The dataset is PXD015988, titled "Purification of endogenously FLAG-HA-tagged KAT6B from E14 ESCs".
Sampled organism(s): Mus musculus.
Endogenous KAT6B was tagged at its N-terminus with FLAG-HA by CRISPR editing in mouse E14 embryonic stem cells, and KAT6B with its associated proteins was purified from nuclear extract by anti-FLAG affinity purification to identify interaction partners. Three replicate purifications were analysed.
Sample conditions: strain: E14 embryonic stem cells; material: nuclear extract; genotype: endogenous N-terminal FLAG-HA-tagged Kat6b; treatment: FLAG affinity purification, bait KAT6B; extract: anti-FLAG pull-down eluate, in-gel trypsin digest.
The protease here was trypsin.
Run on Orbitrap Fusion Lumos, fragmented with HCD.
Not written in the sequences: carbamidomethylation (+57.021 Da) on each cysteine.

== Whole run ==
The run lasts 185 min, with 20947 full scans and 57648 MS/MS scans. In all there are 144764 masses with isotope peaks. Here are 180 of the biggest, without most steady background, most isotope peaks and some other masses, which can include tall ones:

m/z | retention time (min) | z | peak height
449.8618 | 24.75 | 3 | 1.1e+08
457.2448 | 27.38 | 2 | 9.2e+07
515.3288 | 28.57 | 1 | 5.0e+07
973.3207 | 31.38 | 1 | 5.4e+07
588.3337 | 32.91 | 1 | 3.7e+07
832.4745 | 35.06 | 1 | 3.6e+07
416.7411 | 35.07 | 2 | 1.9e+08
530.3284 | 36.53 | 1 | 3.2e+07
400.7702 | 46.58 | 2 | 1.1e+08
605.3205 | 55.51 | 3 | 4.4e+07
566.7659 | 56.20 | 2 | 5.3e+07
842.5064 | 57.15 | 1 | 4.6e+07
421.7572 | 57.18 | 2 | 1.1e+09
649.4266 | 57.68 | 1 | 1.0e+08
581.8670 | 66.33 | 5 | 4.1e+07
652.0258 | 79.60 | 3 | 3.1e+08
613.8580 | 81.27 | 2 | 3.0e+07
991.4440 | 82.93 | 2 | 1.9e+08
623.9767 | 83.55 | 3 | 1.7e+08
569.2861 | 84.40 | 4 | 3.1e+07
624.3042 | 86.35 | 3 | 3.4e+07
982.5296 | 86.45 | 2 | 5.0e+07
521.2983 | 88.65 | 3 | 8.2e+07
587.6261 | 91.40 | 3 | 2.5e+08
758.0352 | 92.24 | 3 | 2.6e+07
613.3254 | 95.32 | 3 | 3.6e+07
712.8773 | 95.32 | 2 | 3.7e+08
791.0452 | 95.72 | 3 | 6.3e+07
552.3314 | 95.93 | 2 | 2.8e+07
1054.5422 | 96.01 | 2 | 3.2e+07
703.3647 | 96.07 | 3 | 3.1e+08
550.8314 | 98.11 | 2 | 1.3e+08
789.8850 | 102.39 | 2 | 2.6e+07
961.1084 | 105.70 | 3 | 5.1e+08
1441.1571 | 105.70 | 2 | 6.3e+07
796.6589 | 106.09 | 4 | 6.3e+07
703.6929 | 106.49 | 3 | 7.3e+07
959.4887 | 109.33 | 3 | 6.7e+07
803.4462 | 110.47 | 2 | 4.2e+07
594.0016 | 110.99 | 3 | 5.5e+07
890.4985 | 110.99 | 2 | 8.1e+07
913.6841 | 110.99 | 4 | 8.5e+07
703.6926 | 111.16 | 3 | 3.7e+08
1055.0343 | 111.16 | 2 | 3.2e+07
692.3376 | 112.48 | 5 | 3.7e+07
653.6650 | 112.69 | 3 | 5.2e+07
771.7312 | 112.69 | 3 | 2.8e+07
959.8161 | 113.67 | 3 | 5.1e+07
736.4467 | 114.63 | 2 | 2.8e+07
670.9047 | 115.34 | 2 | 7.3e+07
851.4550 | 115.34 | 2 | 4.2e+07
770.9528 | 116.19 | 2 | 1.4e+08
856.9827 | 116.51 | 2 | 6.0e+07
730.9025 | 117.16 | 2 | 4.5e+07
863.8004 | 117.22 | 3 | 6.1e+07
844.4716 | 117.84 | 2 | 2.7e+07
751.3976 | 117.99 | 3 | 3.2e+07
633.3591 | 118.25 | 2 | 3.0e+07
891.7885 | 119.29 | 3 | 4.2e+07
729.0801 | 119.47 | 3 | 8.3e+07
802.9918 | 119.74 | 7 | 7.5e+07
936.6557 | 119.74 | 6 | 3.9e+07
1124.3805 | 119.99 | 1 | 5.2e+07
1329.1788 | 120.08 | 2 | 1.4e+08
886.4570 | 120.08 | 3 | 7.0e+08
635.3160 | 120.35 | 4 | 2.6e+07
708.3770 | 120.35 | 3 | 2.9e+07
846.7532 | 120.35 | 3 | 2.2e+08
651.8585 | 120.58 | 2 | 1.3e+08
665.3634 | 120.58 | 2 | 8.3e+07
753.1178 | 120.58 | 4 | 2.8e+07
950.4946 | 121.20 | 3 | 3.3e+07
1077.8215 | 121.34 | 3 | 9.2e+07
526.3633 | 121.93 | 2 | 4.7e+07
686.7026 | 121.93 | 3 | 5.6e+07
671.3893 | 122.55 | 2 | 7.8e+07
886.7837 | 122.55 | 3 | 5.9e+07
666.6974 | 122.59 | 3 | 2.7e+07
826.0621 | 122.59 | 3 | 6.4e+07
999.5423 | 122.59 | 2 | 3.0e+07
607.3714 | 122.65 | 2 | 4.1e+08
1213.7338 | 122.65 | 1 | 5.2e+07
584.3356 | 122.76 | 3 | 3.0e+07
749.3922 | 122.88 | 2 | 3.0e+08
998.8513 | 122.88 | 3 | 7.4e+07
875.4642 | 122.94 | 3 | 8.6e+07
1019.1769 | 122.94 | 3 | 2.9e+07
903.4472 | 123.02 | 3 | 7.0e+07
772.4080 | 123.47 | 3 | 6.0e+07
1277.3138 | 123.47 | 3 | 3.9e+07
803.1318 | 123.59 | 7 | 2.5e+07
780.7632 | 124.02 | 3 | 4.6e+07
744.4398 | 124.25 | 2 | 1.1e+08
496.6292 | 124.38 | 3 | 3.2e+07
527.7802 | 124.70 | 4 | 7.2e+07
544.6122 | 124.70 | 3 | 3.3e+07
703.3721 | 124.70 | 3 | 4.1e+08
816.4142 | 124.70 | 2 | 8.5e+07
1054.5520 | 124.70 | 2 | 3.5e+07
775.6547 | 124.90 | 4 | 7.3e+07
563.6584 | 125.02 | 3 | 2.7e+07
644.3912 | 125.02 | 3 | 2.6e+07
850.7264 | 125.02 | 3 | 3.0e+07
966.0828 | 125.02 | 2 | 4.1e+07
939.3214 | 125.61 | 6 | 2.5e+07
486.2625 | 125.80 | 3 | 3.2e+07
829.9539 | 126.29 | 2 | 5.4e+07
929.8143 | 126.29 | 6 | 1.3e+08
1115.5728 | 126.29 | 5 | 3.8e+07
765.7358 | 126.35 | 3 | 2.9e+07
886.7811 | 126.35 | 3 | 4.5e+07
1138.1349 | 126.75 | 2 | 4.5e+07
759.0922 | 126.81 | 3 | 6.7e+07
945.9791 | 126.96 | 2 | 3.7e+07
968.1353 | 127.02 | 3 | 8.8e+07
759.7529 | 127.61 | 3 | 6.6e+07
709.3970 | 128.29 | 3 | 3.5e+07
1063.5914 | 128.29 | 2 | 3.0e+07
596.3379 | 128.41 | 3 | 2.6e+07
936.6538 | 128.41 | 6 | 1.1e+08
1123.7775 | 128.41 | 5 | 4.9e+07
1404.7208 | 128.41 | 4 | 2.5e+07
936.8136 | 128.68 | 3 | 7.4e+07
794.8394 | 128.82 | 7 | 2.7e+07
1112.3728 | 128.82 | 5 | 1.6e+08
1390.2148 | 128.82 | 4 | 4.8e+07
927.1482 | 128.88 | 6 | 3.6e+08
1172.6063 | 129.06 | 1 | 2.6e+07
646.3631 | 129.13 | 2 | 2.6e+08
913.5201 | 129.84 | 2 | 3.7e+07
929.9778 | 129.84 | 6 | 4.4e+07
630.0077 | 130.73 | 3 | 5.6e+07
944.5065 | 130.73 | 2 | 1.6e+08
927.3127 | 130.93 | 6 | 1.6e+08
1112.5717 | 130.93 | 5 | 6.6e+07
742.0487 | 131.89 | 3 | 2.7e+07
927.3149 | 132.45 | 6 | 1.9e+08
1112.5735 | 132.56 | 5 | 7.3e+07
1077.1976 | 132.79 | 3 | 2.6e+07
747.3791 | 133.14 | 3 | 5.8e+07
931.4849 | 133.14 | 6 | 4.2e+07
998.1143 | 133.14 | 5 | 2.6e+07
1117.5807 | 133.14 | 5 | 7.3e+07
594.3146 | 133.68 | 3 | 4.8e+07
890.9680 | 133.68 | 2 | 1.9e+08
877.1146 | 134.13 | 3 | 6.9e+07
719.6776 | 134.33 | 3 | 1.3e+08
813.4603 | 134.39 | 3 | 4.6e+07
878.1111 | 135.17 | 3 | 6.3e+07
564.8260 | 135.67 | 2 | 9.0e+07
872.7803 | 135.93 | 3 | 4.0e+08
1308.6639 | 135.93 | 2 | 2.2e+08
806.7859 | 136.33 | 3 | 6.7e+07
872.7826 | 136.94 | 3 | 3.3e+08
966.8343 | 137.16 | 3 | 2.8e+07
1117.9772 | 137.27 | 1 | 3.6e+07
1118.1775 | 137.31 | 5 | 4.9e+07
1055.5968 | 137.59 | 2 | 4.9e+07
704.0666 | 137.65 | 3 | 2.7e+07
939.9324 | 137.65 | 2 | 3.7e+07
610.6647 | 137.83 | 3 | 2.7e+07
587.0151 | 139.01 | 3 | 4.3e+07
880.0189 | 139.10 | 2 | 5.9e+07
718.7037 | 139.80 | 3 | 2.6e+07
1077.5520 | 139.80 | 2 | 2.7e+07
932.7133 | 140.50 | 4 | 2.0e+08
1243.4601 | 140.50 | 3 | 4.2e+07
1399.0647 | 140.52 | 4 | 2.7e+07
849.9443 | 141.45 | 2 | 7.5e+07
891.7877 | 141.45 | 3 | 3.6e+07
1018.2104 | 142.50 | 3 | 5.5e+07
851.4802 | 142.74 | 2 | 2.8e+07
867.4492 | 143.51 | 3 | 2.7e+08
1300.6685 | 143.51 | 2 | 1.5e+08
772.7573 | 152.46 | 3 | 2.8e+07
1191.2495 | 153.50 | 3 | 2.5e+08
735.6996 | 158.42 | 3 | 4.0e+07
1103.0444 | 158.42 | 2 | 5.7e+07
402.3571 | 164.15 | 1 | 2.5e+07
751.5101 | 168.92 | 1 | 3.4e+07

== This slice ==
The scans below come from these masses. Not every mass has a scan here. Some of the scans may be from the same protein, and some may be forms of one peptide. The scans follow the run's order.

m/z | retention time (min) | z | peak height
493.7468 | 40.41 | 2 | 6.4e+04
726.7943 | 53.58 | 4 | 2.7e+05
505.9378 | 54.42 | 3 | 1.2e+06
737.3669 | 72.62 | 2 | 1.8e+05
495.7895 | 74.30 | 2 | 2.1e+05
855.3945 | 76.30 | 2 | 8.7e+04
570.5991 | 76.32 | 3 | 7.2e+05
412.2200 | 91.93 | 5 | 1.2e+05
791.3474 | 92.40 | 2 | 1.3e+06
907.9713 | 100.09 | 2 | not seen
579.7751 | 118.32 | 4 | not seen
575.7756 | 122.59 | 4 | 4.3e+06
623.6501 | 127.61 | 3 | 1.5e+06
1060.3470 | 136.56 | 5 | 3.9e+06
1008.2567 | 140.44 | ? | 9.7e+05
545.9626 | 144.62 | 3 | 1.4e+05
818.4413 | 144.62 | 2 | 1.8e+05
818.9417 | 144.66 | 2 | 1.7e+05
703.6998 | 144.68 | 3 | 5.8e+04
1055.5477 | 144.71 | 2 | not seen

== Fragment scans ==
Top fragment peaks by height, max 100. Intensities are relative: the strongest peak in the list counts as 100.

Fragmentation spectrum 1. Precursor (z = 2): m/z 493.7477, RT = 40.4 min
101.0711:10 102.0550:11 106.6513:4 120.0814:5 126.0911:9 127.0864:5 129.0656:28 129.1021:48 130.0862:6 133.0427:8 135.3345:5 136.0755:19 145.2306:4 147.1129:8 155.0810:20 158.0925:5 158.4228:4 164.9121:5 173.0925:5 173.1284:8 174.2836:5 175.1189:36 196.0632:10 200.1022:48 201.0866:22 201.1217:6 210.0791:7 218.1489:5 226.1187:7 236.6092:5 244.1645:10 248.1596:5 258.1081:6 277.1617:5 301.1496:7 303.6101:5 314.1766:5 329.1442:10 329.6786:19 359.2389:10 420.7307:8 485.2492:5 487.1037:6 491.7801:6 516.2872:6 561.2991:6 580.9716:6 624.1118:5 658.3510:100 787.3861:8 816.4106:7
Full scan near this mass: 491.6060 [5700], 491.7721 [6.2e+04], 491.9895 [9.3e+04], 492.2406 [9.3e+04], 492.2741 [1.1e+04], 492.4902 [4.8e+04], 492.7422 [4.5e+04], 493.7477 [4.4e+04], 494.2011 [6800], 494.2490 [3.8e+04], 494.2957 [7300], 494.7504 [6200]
Leading candidate: AGAEPSDAIR - 99%
Source protein: Pachytene checkpoint protein 2 homolog (Trip13, Q3UA06)
Fragment matches: [(101.0711, "a(2)"), (102.0550, "immonium E"), (129.0656, "b(2)"), (158.0925, "y(1)-NH3"), (173.0925, "AE-CO internal"), (175.1189, "y(1)"), (200.1022, "b(3)"), (201.0866, "AE internal"), (258.1081, "GAE internal"), (301.1496, "a(4)"), (329.1442, "b(4)"), (329.6786, "y(6)++"), (359.2389, "y(3)"), (561.2991, "y(5)"), (658.3510, "y(6)"), (787.3861, "y(7)")]

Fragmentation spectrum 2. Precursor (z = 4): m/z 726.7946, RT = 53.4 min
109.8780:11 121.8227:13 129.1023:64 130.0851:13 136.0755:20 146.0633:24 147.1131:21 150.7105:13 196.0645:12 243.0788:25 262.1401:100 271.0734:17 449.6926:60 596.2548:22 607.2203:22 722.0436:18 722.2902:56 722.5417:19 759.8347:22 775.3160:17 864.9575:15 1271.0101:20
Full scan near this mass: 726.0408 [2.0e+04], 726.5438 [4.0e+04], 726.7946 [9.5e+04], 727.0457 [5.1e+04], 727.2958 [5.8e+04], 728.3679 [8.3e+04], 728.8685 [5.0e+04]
Leading candidate: unassigned

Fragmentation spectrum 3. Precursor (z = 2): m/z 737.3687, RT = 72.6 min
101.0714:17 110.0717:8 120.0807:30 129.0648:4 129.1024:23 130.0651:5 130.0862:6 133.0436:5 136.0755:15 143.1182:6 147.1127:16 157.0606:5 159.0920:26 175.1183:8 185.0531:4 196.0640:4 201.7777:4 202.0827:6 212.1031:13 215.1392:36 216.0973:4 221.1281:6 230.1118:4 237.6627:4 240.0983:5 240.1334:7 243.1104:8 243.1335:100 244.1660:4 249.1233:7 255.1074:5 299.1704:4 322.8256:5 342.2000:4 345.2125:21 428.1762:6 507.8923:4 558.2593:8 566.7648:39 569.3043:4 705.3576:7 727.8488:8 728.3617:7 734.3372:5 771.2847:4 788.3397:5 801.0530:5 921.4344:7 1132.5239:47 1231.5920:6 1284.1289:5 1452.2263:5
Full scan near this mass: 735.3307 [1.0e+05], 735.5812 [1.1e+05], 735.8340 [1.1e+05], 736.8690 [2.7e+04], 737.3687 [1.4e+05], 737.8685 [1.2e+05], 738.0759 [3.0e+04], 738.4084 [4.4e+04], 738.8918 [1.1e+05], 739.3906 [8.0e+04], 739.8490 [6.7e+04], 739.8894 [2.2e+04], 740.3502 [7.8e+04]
Leading candidate: IEVPNTDCSLPTK - 99%
Source protein: MBT domain-containing protein 1 (Mbtd1, Q6P5G3)
Fragment matches: [(129.1024, "y(1)-H2O"), (130.0862, "y(1)-NH3"), (133.0436, "immonium C(cam)"), (147.1127, "y(1)"), (212.1031, "PN internal"), (215.1392, "a(2)"), (216.0973, "NT internal"), (243.1335, "b(2)"), (342.2000, "b(3)"), (345.2125, "y(3)"), (428.1762, "PNTD internal"), (558.2593, "y(10)-NH3++"), (566.7648, "y(10)++"), (705.3576, "y(6)"), (728.3617, "parent-H2O++"), (921.4344, "y(8)"), (1132.5239, "y(10)"), (1231.5920, "y(11)")]

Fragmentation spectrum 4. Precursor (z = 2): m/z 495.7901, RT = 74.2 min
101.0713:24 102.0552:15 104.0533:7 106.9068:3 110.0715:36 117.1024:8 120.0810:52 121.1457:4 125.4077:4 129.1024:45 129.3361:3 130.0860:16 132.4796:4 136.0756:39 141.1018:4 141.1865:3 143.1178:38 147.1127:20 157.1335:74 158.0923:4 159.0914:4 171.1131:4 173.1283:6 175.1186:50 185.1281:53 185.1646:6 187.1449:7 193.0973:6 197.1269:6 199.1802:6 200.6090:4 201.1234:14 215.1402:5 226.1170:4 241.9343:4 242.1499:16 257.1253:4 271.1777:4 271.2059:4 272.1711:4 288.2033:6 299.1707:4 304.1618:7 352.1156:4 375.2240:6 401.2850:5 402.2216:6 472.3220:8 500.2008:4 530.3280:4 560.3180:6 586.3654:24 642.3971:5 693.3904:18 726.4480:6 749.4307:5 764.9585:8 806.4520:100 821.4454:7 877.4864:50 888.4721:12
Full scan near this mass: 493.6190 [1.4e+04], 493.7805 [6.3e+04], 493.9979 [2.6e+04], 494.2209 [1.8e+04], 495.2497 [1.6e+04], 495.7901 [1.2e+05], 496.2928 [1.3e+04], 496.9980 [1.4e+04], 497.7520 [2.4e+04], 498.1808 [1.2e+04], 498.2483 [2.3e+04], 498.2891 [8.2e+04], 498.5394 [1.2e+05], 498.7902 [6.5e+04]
Leading candidate: LAGYNALLR - 99%
Source protein: MBT domain-containing protein 1 (Mbtd1, Q6P5G3)
Fragment matches: [(136.0756, "immonium Y"), (157.1335, "a(2)"), (158.0923, "y(1)-NH3"), (175.1186, "y(1)"), (185.1281, "b(2)"), (242.1499, "b(3)"), (271.1777, "y(2)-NH3"), (288.2033, "y(2)"), (299.1707, "NAL internal"), (401.2850, "y(3)"), (472.3220, "y(4)"), (586.3654, "y(5)"), (749.4307, "y(6)"), (806.4520, "y(7)"), (877.4864, "y(8)")]

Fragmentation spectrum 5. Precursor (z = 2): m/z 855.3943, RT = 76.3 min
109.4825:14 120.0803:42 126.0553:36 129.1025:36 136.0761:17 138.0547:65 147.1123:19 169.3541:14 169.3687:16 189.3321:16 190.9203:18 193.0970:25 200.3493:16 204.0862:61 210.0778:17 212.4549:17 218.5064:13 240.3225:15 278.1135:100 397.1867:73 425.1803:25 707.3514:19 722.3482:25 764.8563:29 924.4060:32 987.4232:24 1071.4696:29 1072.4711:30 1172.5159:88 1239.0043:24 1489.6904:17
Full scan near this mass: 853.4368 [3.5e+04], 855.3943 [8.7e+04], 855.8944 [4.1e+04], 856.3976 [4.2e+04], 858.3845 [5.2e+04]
Leading candidate: GYGFITFSDSECAKK - 99%
Source protein: RNA-binding protein 39 (Rbm39, Q8VH51)
Fragment matches: [(120.0803, "immonium F"), (129.1025, "y(1)-H2O"), (136.0761, "immonium Y"), (147.1123, "y(1)"), (193.0970, "a(2)"), (278.1135, "b(3)"), (397.1867, "a(4)"), (425.1803, "b(4)"), (722.3482, "y(6)"), (924.4060, "y(8)"), (1071.4696, "y(9)"), (1072.4711, "y(9) isotope"), (1172.5159, "y(10)"), (1489.6904, "y(13)")]

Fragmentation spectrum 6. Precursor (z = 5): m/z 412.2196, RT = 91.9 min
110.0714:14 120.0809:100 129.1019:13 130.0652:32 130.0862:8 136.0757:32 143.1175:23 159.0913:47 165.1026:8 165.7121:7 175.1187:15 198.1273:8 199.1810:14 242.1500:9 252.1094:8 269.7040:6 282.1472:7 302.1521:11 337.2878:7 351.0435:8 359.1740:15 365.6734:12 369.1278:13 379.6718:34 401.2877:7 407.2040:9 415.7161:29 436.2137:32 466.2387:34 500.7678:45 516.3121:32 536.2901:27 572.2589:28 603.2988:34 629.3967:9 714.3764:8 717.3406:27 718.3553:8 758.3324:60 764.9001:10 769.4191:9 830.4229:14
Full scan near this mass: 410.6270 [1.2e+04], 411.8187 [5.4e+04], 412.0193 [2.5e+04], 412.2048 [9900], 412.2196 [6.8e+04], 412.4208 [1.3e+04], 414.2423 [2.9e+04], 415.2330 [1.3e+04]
Leading candidate: RHDYWLLAGIINHGYAR picked at isotope +2 - 99%
Source protein: Chromodomain-helicase-DNA-binding protein 4 (Chd4, Q6PDQ2)
Fragment matches: [(110.0714, "immonium H"), (136.0757, "immonium Y"), (159.0913, "immonium W"), (175.1187, "y(1)"), (242.1500, "LAG internal"), (252.1094, "NH internal"), (302.1521, "y(5)++"), (359.1740, "y(6)++"), (379.6718, "b(5)++"), (407.2040, "y(7)-NH3++"), (415.7161, "y(7)++"), (436.2137, "b(6)++"), (466.2387, "y(4)"), (500.7678, "y(9)++"), (536.2901, "y(10)++"), (572.2589, "b(4)"), (603.2988, "y(5)"), (717.3406, "y(6)"), (758.3324, "b(5)"), (830.4229, "y(7)")]

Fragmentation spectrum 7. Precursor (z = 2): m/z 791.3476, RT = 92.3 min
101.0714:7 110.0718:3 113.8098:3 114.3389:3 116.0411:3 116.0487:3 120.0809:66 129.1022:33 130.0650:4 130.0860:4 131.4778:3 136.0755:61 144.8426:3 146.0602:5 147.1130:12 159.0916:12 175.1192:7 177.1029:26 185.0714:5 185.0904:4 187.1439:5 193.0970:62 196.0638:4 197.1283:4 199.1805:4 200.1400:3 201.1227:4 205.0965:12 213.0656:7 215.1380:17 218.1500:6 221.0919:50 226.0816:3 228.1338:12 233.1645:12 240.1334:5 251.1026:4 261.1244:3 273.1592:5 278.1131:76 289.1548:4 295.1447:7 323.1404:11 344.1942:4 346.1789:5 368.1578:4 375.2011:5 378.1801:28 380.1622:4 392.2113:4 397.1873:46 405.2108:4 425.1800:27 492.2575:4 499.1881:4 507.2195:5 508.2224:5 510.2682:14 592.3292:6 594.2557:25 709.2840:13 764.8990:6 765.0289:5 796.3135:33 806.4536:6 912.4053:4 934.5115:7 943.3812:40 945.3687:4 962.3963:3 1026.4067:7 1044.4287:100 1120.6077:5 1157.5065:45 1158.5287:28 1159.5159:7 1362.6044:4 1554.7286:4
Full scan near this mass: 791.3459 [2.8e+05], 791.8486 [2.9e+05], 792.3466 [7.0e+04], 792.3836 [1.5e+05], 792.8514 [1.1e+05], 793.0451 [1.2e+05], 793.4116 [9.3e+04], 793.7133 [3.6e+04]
Relative to scan 5, this peptide measures about 128.09 Da lighter. Recurring here: that scan's b(3), b(4) and y(1). Moved by the same mass: scan 5's y(6) to 594.2557 (y(5) here), y(8) to 796.3135 (y(7) here), y(9) to 943.3812 (y(8) here), y(10) to 1044.4287 (y(9) here).
Leading candidate: GYGFITFSDSECAK - 99%
Source protein: RNA-binding protein 39 (Rbm39, Q8VH51)
Fragment matches: [(120.0809, "immonium F"), (129.1022, "y(1)-H2O"), (130.0860, "y(1)-NH3"), (136.0755, "immonium Y"), (147.1130, "y(1)"), (177.1029, "GF-CO internal"), (187.1439, "IT-CO internal"), (193.0970, "a(2)"), (197.1283, "IT-H2O internal"), (200.1400, "y(2)-H2O"), (201.1227, "y(2)-NH3"), (205.0965, "GF internal"), (215.1380, "IT internal"), (218.1500, "y(2)"), (221.0919, "b(2)"), (278.1131, "b(3)"), (368.1578, "YGF internal"), (378.1801, "y(3)"), (397.1873, "a(4)"), (425.1800, "b(4)"), (507.2195, "y(4)"), (594.2557, "y(5)"), (709.2840, "y(6)"), (796.3135, "y(7)"), (943.3812, "y(8)"), (1044.4287, "y(9)"), (1157.5065, "y(10)")]

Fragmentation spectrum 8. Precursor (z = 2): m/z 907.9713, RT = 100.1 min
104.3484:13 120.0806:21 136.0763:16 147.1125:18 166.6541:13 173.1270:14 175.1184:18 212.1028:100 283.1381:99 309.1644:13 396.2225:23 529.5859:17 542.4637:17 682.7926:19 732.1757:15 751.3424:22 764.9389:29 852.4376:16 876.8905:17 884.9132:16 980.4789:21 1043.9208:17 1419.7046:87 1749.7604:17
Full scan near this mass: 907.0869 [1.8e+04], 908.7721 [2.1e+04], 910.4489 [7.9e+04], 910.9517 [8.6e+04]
Leading candidate: NPALPLGTAPWTSQAYK - 90%
Source protein: HEAT repeat-containing protein 6 (Heatr6, Q6P1G0)
Fragment matches: [(136.0763, "immonium Y"), (147.1125, "y(1)"), (212.1028, "b(2)"), (283.1381, "b(3)"), (396.2225, "b(4)"), (980.4789, "y(8)"), (1419.7046, "y(13)")]

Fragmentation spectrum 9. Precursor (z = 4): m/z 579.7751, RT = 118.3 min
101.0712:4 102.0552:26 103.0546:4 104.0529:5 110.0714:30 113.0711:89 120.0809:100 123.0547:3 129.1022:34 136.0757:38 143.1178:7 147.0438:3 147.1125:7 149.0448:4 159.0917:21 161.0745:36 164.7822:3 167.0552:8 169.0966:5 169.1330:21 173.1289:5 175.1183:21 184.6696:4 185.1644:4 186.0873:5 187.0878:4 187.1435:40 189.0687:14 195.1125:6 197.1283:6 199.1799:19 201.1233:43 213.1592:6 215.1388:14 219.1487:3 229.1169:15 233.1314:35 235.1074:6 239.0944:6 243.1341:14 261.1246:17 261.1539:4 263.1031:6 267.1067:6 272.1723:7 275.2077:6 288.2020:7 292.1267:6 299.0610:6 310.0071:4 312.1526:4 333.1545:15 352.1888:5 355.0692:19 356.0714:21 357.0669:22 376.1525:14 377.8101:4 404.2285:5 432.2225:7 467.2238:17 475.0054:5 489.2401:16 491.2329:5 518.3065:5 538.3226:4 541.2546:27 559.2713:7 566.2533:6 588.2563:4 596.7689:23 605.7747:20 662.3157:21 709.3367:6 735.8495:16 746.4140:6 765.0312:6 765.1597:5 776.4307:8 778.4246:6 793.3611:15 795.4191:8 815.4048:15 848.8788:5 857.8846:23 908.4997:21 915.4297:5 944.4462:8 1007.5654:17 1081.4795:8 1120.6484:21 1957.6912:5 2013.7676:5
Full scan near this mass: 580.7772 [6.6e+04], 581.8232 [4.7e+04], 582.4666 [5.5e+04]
Leading candidate: M(ox)LDLLEDFLEHEGYKYER - 99%
Source protein: Chromodomain-helicase-DNA-binding protein 4 (Chd4, Q6PDQ2)
Fragment matches: [(102.0552, "immonium E"), (104.0529, "immonium M"), (110.0714, "immonium H"), (120.0809, "immonium F"), (136.0757, "immonium Y"), (175.1183, "y(1)"), (197.1283, "b(2)-CH4SO"), (233.1314, "a(2)"), (261.1246, "b(2)"), (312.1526, "b(3)-CH4SO"), (376.1525, "b(3)"), (467.2238, "y(3)"), (489.2401, "b(4)"), (538.3226, "b(5)-CH4SO"), (541.2546, "y(8)++"), (596.7689, "y(9)-H2O++"), (605.7747, "y(9)++"), (662.3157, "y(10)++"), (735.8495, "y(11)++"), (793.3611, "y(12)++"), (815.4048, "y(6)"), (848.8788, "y(13)-H2O++"), (857.8846, "y(13)++"), (944.4462, "y(7)")]

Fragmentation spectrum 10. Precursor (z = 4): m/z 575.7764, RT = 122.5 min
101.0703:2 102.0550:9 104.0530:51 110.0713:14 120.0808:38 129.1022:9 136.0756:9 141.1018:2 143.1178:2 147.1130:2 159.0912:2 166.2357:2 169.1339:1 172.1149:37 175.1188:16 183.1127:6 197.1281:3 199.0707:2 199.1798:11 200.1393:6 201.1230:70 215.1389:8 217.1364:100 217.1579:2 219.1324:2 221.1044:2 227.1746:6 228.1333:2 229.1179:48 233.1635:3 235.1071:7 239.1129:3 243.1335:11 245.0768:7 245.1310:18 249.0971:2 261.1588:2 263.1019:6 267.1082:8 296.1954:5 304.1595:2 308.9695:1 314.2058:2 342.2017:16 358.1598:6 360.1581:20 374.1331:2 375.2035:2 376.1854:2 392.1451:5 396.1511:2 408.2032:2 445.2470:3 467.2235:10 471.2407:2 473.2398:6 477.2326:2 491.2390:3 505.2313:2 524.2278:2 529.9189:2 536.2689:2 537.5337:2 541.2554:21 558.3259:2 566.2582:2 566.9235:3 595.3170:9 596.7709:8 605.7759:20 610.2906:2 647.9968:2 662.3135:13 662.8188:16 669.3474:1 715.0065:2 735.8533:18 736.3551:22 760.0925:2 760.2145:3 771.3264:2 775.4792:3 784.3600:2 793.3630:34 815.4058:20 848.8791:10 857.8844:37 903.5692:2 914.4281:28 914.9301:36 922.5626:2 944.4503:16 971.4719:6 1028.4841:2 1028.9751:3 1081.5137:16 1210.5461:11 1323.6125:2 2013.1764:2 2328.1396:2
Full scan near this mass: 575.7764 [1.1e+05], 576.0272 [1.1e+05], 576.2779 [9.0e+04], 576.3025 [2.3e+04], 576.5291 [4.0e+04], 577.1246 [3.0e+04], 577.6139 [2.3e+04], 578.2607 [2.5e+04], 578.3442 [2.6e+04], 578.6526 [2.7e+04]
Relative to scan 9, the neutral mass is about 15.99 Da lighter. The peaks in common include scan 9's y(6), y(7), y(8)++, y(9)++, y(10)++, y(11)++, y(12)++ and y(13)++. Shifted by that mass: scan 9's b(2) to 245.1310, b(3) to 360.1581, b(4) to 473.2398.
Leading candidate: MLDLLEDFLEHEGYKYER - 99%
Source protein: Chromodomain-helicase-DNA-binding protein 4 (Chd4, Q6PDQ2)
Fragment matches: [(102.0550, "immonium E"), (104.0530, "immonium M"), (110.0713, "immonium H"), (120.0808, "immonium F"), (136.0756, "immonium Y"), (175.1188, "y(1)"), (199.1798, "LL-CO internal"), (201.1230, "LD-CO internal"), (215.1389, "LE-CO internal"), (217.1364, "a(2)"), (227.1746, "LL internal"), (229.1179, "LD internal"), (233.1635, "FL-CO internal"), (235.1071, "DF-CO internal"), (239.1129, "EH-CO internal"), (243.1335, "LE internal"), (245.0768, "ED internal"), (245.1310, "b(2)"), (249.0971, "EH-H2O internal"), (261.1588, "FL internal"), (263.1019, "DF internal"), (267.1082, "EH internal"), (304.1595, "y(2)"), (342.2017, "LDL internal"), (358.1598, "LED internal"), (360.1581, "b(3)"), (374.1331, "EDF-H2O internal"), (376.1854, "DFL internal"), (392.1451, "EDF internal"), (396.1511, "EHE internal"), (408.2032, "y(6)++"), (445.2470, "a(4)"), (467.2235, "y(3)"), (471.2407, "DLLE internal"), (473.2398, "b(4)"), (505.2313, "LEDF internal"), (541.2554, "y(8)++"), (595.3170, "y(4)"), (596.7709, "y(9)-H2O++"), (605.7759, "y(9)++"), (662.3135, "y(10)++"), (662.8188, "y(10)++ isotope"), (735.8533, "y(11)++"), (736.3551, "y(11)++ isotope"), (784.3600, "y(12)-H2O++"), (793.3630, "y(12)++"), (815.4058, "y(6)"), (848.8791, "y(13)-H2O++"), (857.8844, "y(13)++"), (914.4281, "y(14)++"), (914.9301, "y(14)++ isotope"), (944.4503, "y(7)"), (1028.4841, "y(16)++"), (1081.5137, "y(8)"), (1210.5461, "y(9)"), (1323.6125, "y(10)")]

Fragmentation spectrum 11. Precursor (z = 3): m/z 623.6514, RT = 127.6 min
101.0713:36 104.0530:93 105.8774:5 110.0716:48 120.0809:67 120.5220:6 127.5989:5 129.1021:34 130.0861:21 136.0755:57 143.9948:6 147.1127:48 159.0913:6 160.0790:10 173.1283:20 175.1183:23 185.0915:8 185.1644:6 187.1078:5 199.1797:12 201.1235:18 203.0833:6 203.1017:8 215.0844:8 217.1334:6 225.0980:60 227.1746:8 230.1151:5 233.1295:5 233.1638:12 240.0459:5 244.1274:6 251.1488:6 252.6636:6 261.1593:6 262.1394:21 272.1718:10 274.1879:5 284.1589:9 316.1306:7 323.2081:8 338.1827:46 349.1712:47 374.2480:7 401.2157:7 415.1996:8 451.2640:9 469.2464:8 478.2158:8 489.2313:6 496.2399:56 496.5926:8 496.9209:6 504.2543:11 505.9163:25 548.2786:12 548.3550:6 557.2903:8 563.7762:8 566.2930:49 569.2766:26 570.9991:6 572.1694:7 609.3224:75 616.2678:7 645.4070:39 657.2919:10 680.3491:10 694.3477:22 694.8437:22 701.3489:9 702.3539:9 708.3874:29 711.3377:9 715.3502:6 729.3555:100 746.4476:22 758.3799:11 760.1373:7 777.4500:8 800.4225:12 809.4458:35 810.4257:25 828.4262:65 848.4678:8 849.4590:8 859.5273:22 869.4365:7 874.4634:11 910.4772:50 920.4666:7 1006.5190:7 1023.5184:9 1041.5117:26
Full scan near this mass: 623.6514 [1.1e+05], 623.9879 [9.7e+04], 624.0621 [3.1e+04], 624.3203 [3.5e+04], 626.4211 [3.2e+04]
Leading candidate: SHLLDYVMTTVLFSDK - 99%
Source protein: Pachytene checkpoint protein 2 homolog (Trip13, Q3UA06)
Fragment matches: [(104.0530, "immonium M"), (110.0716, "immonium H"), (120.0809, "immonium F"), (129.1021, "y(1)-H2O"), (130.0861, "y(1)-NH3"), (136.0755, "immonium Y"), (147.1127, "y(1)"), (173.1283, "TV-CO internal"), (185.0915, "TT-H2O internal"), (199.1797, "LL-CO internal"), (201.1235, "TV internal"), (203.1017, "TT internal"), (217.1334, "b(4)-H2O++"), (225.0980, "b(2)"), (227.1746, "LL internal"), (233.1638, "LF-CO internal"), (244.1274, "y(2)-H2O"), (251.1488, "HL internal"), (261.1593, "LF internal"), (262.1394, "y(2)"), (338.1827, "b(3)"), (349.1712, "y(3)"), (451.2640, "b(4)"), (496.2399, "y(4)"), (548.2786, "b(5)-H2O"), (566.2930, "b(5)"), (609.3224, "y(5)"), (708.3874, "y(6)"), (711.3377, "b(6)-H2O"), (729.3555, "b(6)"), (809.4458, "y(7)"), (828.4262, "b(7)"), (910.4772, "y(8)"), (1023.5184, "y(9)-H2O")]

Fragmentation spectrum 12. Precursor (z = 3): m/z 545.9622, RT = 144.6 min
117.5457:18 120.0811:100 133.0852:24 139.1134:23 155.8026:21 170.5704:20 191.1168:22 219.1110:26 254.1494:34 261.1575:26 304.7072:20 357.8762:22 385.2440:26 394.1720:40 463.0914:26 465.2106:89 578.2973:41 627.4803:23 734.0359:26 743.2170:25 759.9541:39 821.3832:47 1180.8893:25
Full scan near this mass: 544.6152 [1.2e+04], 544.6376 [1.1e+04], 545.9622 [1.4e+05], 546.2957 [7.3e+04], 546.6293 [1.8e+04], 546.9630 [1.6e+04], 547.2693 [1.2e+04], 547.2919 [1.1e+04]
Leading candidate: ASILAFLVNELACSK - 90%
Source protein: Bromodomain adjacent to zinc finger domain protein 2B (Baz2b, A2AUY4)
Fragment matches: [(120.0811, "immonium F"), (191.1168, "AF-CO internal"), (219.1110, "AF internal"), (254.1494, "b(3)-H2O"), (261.1575, "FL internal"), (385.2440, "b(4)"), (394.1720, "y(3)"), (465.2106, "y(4)"), (578.2973, "y(5)"), (821.3832, "y(7)")]

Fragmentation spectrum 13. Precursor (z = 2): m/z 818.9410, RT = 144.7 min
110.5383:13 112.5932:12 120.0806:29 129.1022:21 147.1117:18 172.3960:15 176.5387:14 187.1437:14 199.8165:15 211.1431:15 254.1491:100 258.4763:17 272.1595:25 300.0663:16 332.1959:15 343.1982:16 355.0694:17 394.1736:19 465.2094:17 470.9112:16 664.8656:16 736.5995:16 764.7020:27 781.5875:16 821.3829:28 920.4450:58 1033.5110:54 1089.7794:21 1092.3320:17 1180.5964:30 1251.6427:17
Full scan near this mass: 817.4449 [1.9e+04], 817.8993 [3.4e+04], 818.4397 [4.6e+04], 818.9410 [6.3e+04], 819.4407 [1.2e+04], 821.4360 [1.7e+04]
Leading candidate: ASILAFLVNELACSK picked at isotope +1 - 99%
Source protein: Bromodomain adjacent to zinc finger domain protein 2B (Baz2b, A2AUY4)
Fragment matches: [(120.0806, "immonium F"), (129.1022, "y(1)-H2O"), (147.1117, "y(1)"), (254.1491, "b(3)-H2O"), (272.1595, "b(3)"), (332.1959, "LAF internal"), (394.1736, "y(3)"), (465.2094, "y(4)"), (821.3829, "y(7)"), (920.4450, "y(8)"), (1180.5964, "y(10)"), (1251.6427, "y(11)")]

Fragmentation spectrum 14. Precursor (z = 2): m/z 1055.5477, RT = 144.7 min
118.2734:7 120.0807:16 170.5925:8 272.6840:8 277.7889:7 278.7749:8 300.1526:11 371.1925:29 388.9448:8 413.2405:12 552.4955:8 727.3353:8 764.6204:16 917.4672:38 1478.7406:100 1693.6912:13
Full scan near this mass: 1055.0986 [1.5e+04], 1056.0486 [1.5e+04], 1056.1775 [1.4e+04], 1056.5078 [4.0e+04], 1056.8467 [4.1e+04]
Leading candidate: ADILAFPSSGFTDLAEIVSR picked at isotope +1 - 60%
Source protein: Patatin-like phospholipase domain-containing protein 6 (Pnpla6, Q3TRM4), if the peptide is right
Fragment matches: [(120.0807, "immonium F"), (300.1526, "b(3)"), (413.2405, "b(4)"), (1478.7406, "y(14)")]

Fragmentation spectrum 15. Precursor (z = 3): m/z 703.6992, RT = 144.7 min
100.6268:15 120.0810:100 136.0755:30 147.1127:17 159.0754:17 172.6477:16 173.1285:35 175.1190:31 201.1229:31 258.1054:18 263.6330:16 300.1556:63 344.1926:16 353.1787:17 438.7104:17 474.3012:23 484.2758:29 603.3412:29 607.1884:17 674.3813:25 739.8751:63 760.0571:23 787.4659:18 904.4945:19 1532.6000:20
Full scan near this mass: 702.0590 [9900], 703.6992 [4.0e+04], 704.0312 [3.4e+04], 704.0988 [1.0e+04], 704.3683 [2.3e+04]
Leading candidate: ADILAFPSSGFTDLAEIVSR - 90%
Source protein: Patatin-like phospholipase domain-containing protein 6 (Pnpla6, Q3TRM4)
Fragment matches: [(120.0810, "immonium F"), (159.0754, "a(2)"), (175.1190, "y(1)"), (300.1556, "b(3)"), (344.1926, "y(3)-NH3"), (474.3012, "y(4)"), (484.2758, "b(5)"), (603.3412, "y(5)"), (674.3813, "y(6)"), (739.8751, "y(14)++"), (787.4659, "y(7)")]

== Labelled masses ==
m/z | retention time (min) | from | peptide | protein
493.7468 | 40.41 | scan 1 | AGAEPSDAIR | Trip13
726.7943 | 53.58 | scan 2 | unlabelled | -
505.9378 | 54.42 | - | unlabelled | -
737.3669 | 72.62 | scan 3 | IEVPNTDCSLPTK | Mbtd1
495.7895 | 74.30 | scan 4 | LAGYNALLR | Mbtd1
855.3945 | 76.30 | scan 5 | GYGFITFSDSECAKK | Rbm39
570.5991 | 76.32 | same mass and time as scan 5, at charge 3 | GYGFITFSDSECAKK | Rbm39
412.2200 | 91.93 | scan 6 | RHDYWLLAGIINHGYAR picked at isotope +2 | Chd4
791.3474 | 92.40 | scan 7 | GYGFITFSDSECAK | Rbm39
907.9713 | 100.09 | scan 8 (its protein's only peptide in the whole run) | NPALPLGTAPWTSQAYK | Heatr6 (rests on one peptide)
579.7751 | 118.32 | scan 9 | M(ox)LDLLEDFLEHEGYKYER | Chd4
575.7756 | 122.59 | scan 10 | MLDLLEDFLEHEGYKYER | Chd4
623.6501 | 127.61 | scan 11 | SHLLDYVMTTVLFSDK | Trip13
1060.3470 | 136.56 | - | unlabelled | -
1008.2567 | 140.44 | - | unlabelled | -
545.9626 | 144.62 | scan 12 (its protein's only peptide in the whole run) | ASILAFLVNELACSK | Baz2b (rests on one peptide)
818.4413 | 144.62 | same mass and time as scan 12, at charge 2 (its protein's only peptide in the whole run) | ASILAFLVNELACSK | Baz2b (rests on one peptide)
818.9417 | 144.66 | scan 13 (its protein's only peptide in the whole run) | ASILAFLVNELACSK picked at isotope +1 | Baz2b (rests on one peptide)
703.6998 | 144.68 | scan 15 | ADILAFPSSGFTDLAEIVSR | Pnpla6
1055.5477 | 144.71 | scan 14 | ADILAFPSSGFTDLAEIVSR picked at isotope +1 (uncertain) | Pnpla6, if the peptide is right

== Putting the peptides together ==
- Scans 1 and 11: 2 peptides of Pachytene checkpoint protein 2 homolog (Trip13, Q3UA06). These scans cover residues 147-162 and 266-275 of its 432 residues.
- Scans 3 and 4: 2 peptides of MBT domain-containing protein 1 (Mbtd1, Q6P5G3). These scans cover residues 181-193 and 203-211 of its 631 residues.
- Scans 5 and 7: 2 peptides of RNA-binding protein 39 (Rbm39, Q8VH51). These scans cover residues 292-306 of its 530 residues.
- Scans 6, 9 and 10: 2 peptides of Chromodomain-helicase-DNA-binding protein 4 (Chd4, Q6PDQ2). These scans cover residues 1071-1088 and 1735-1751 of its 1915 residues.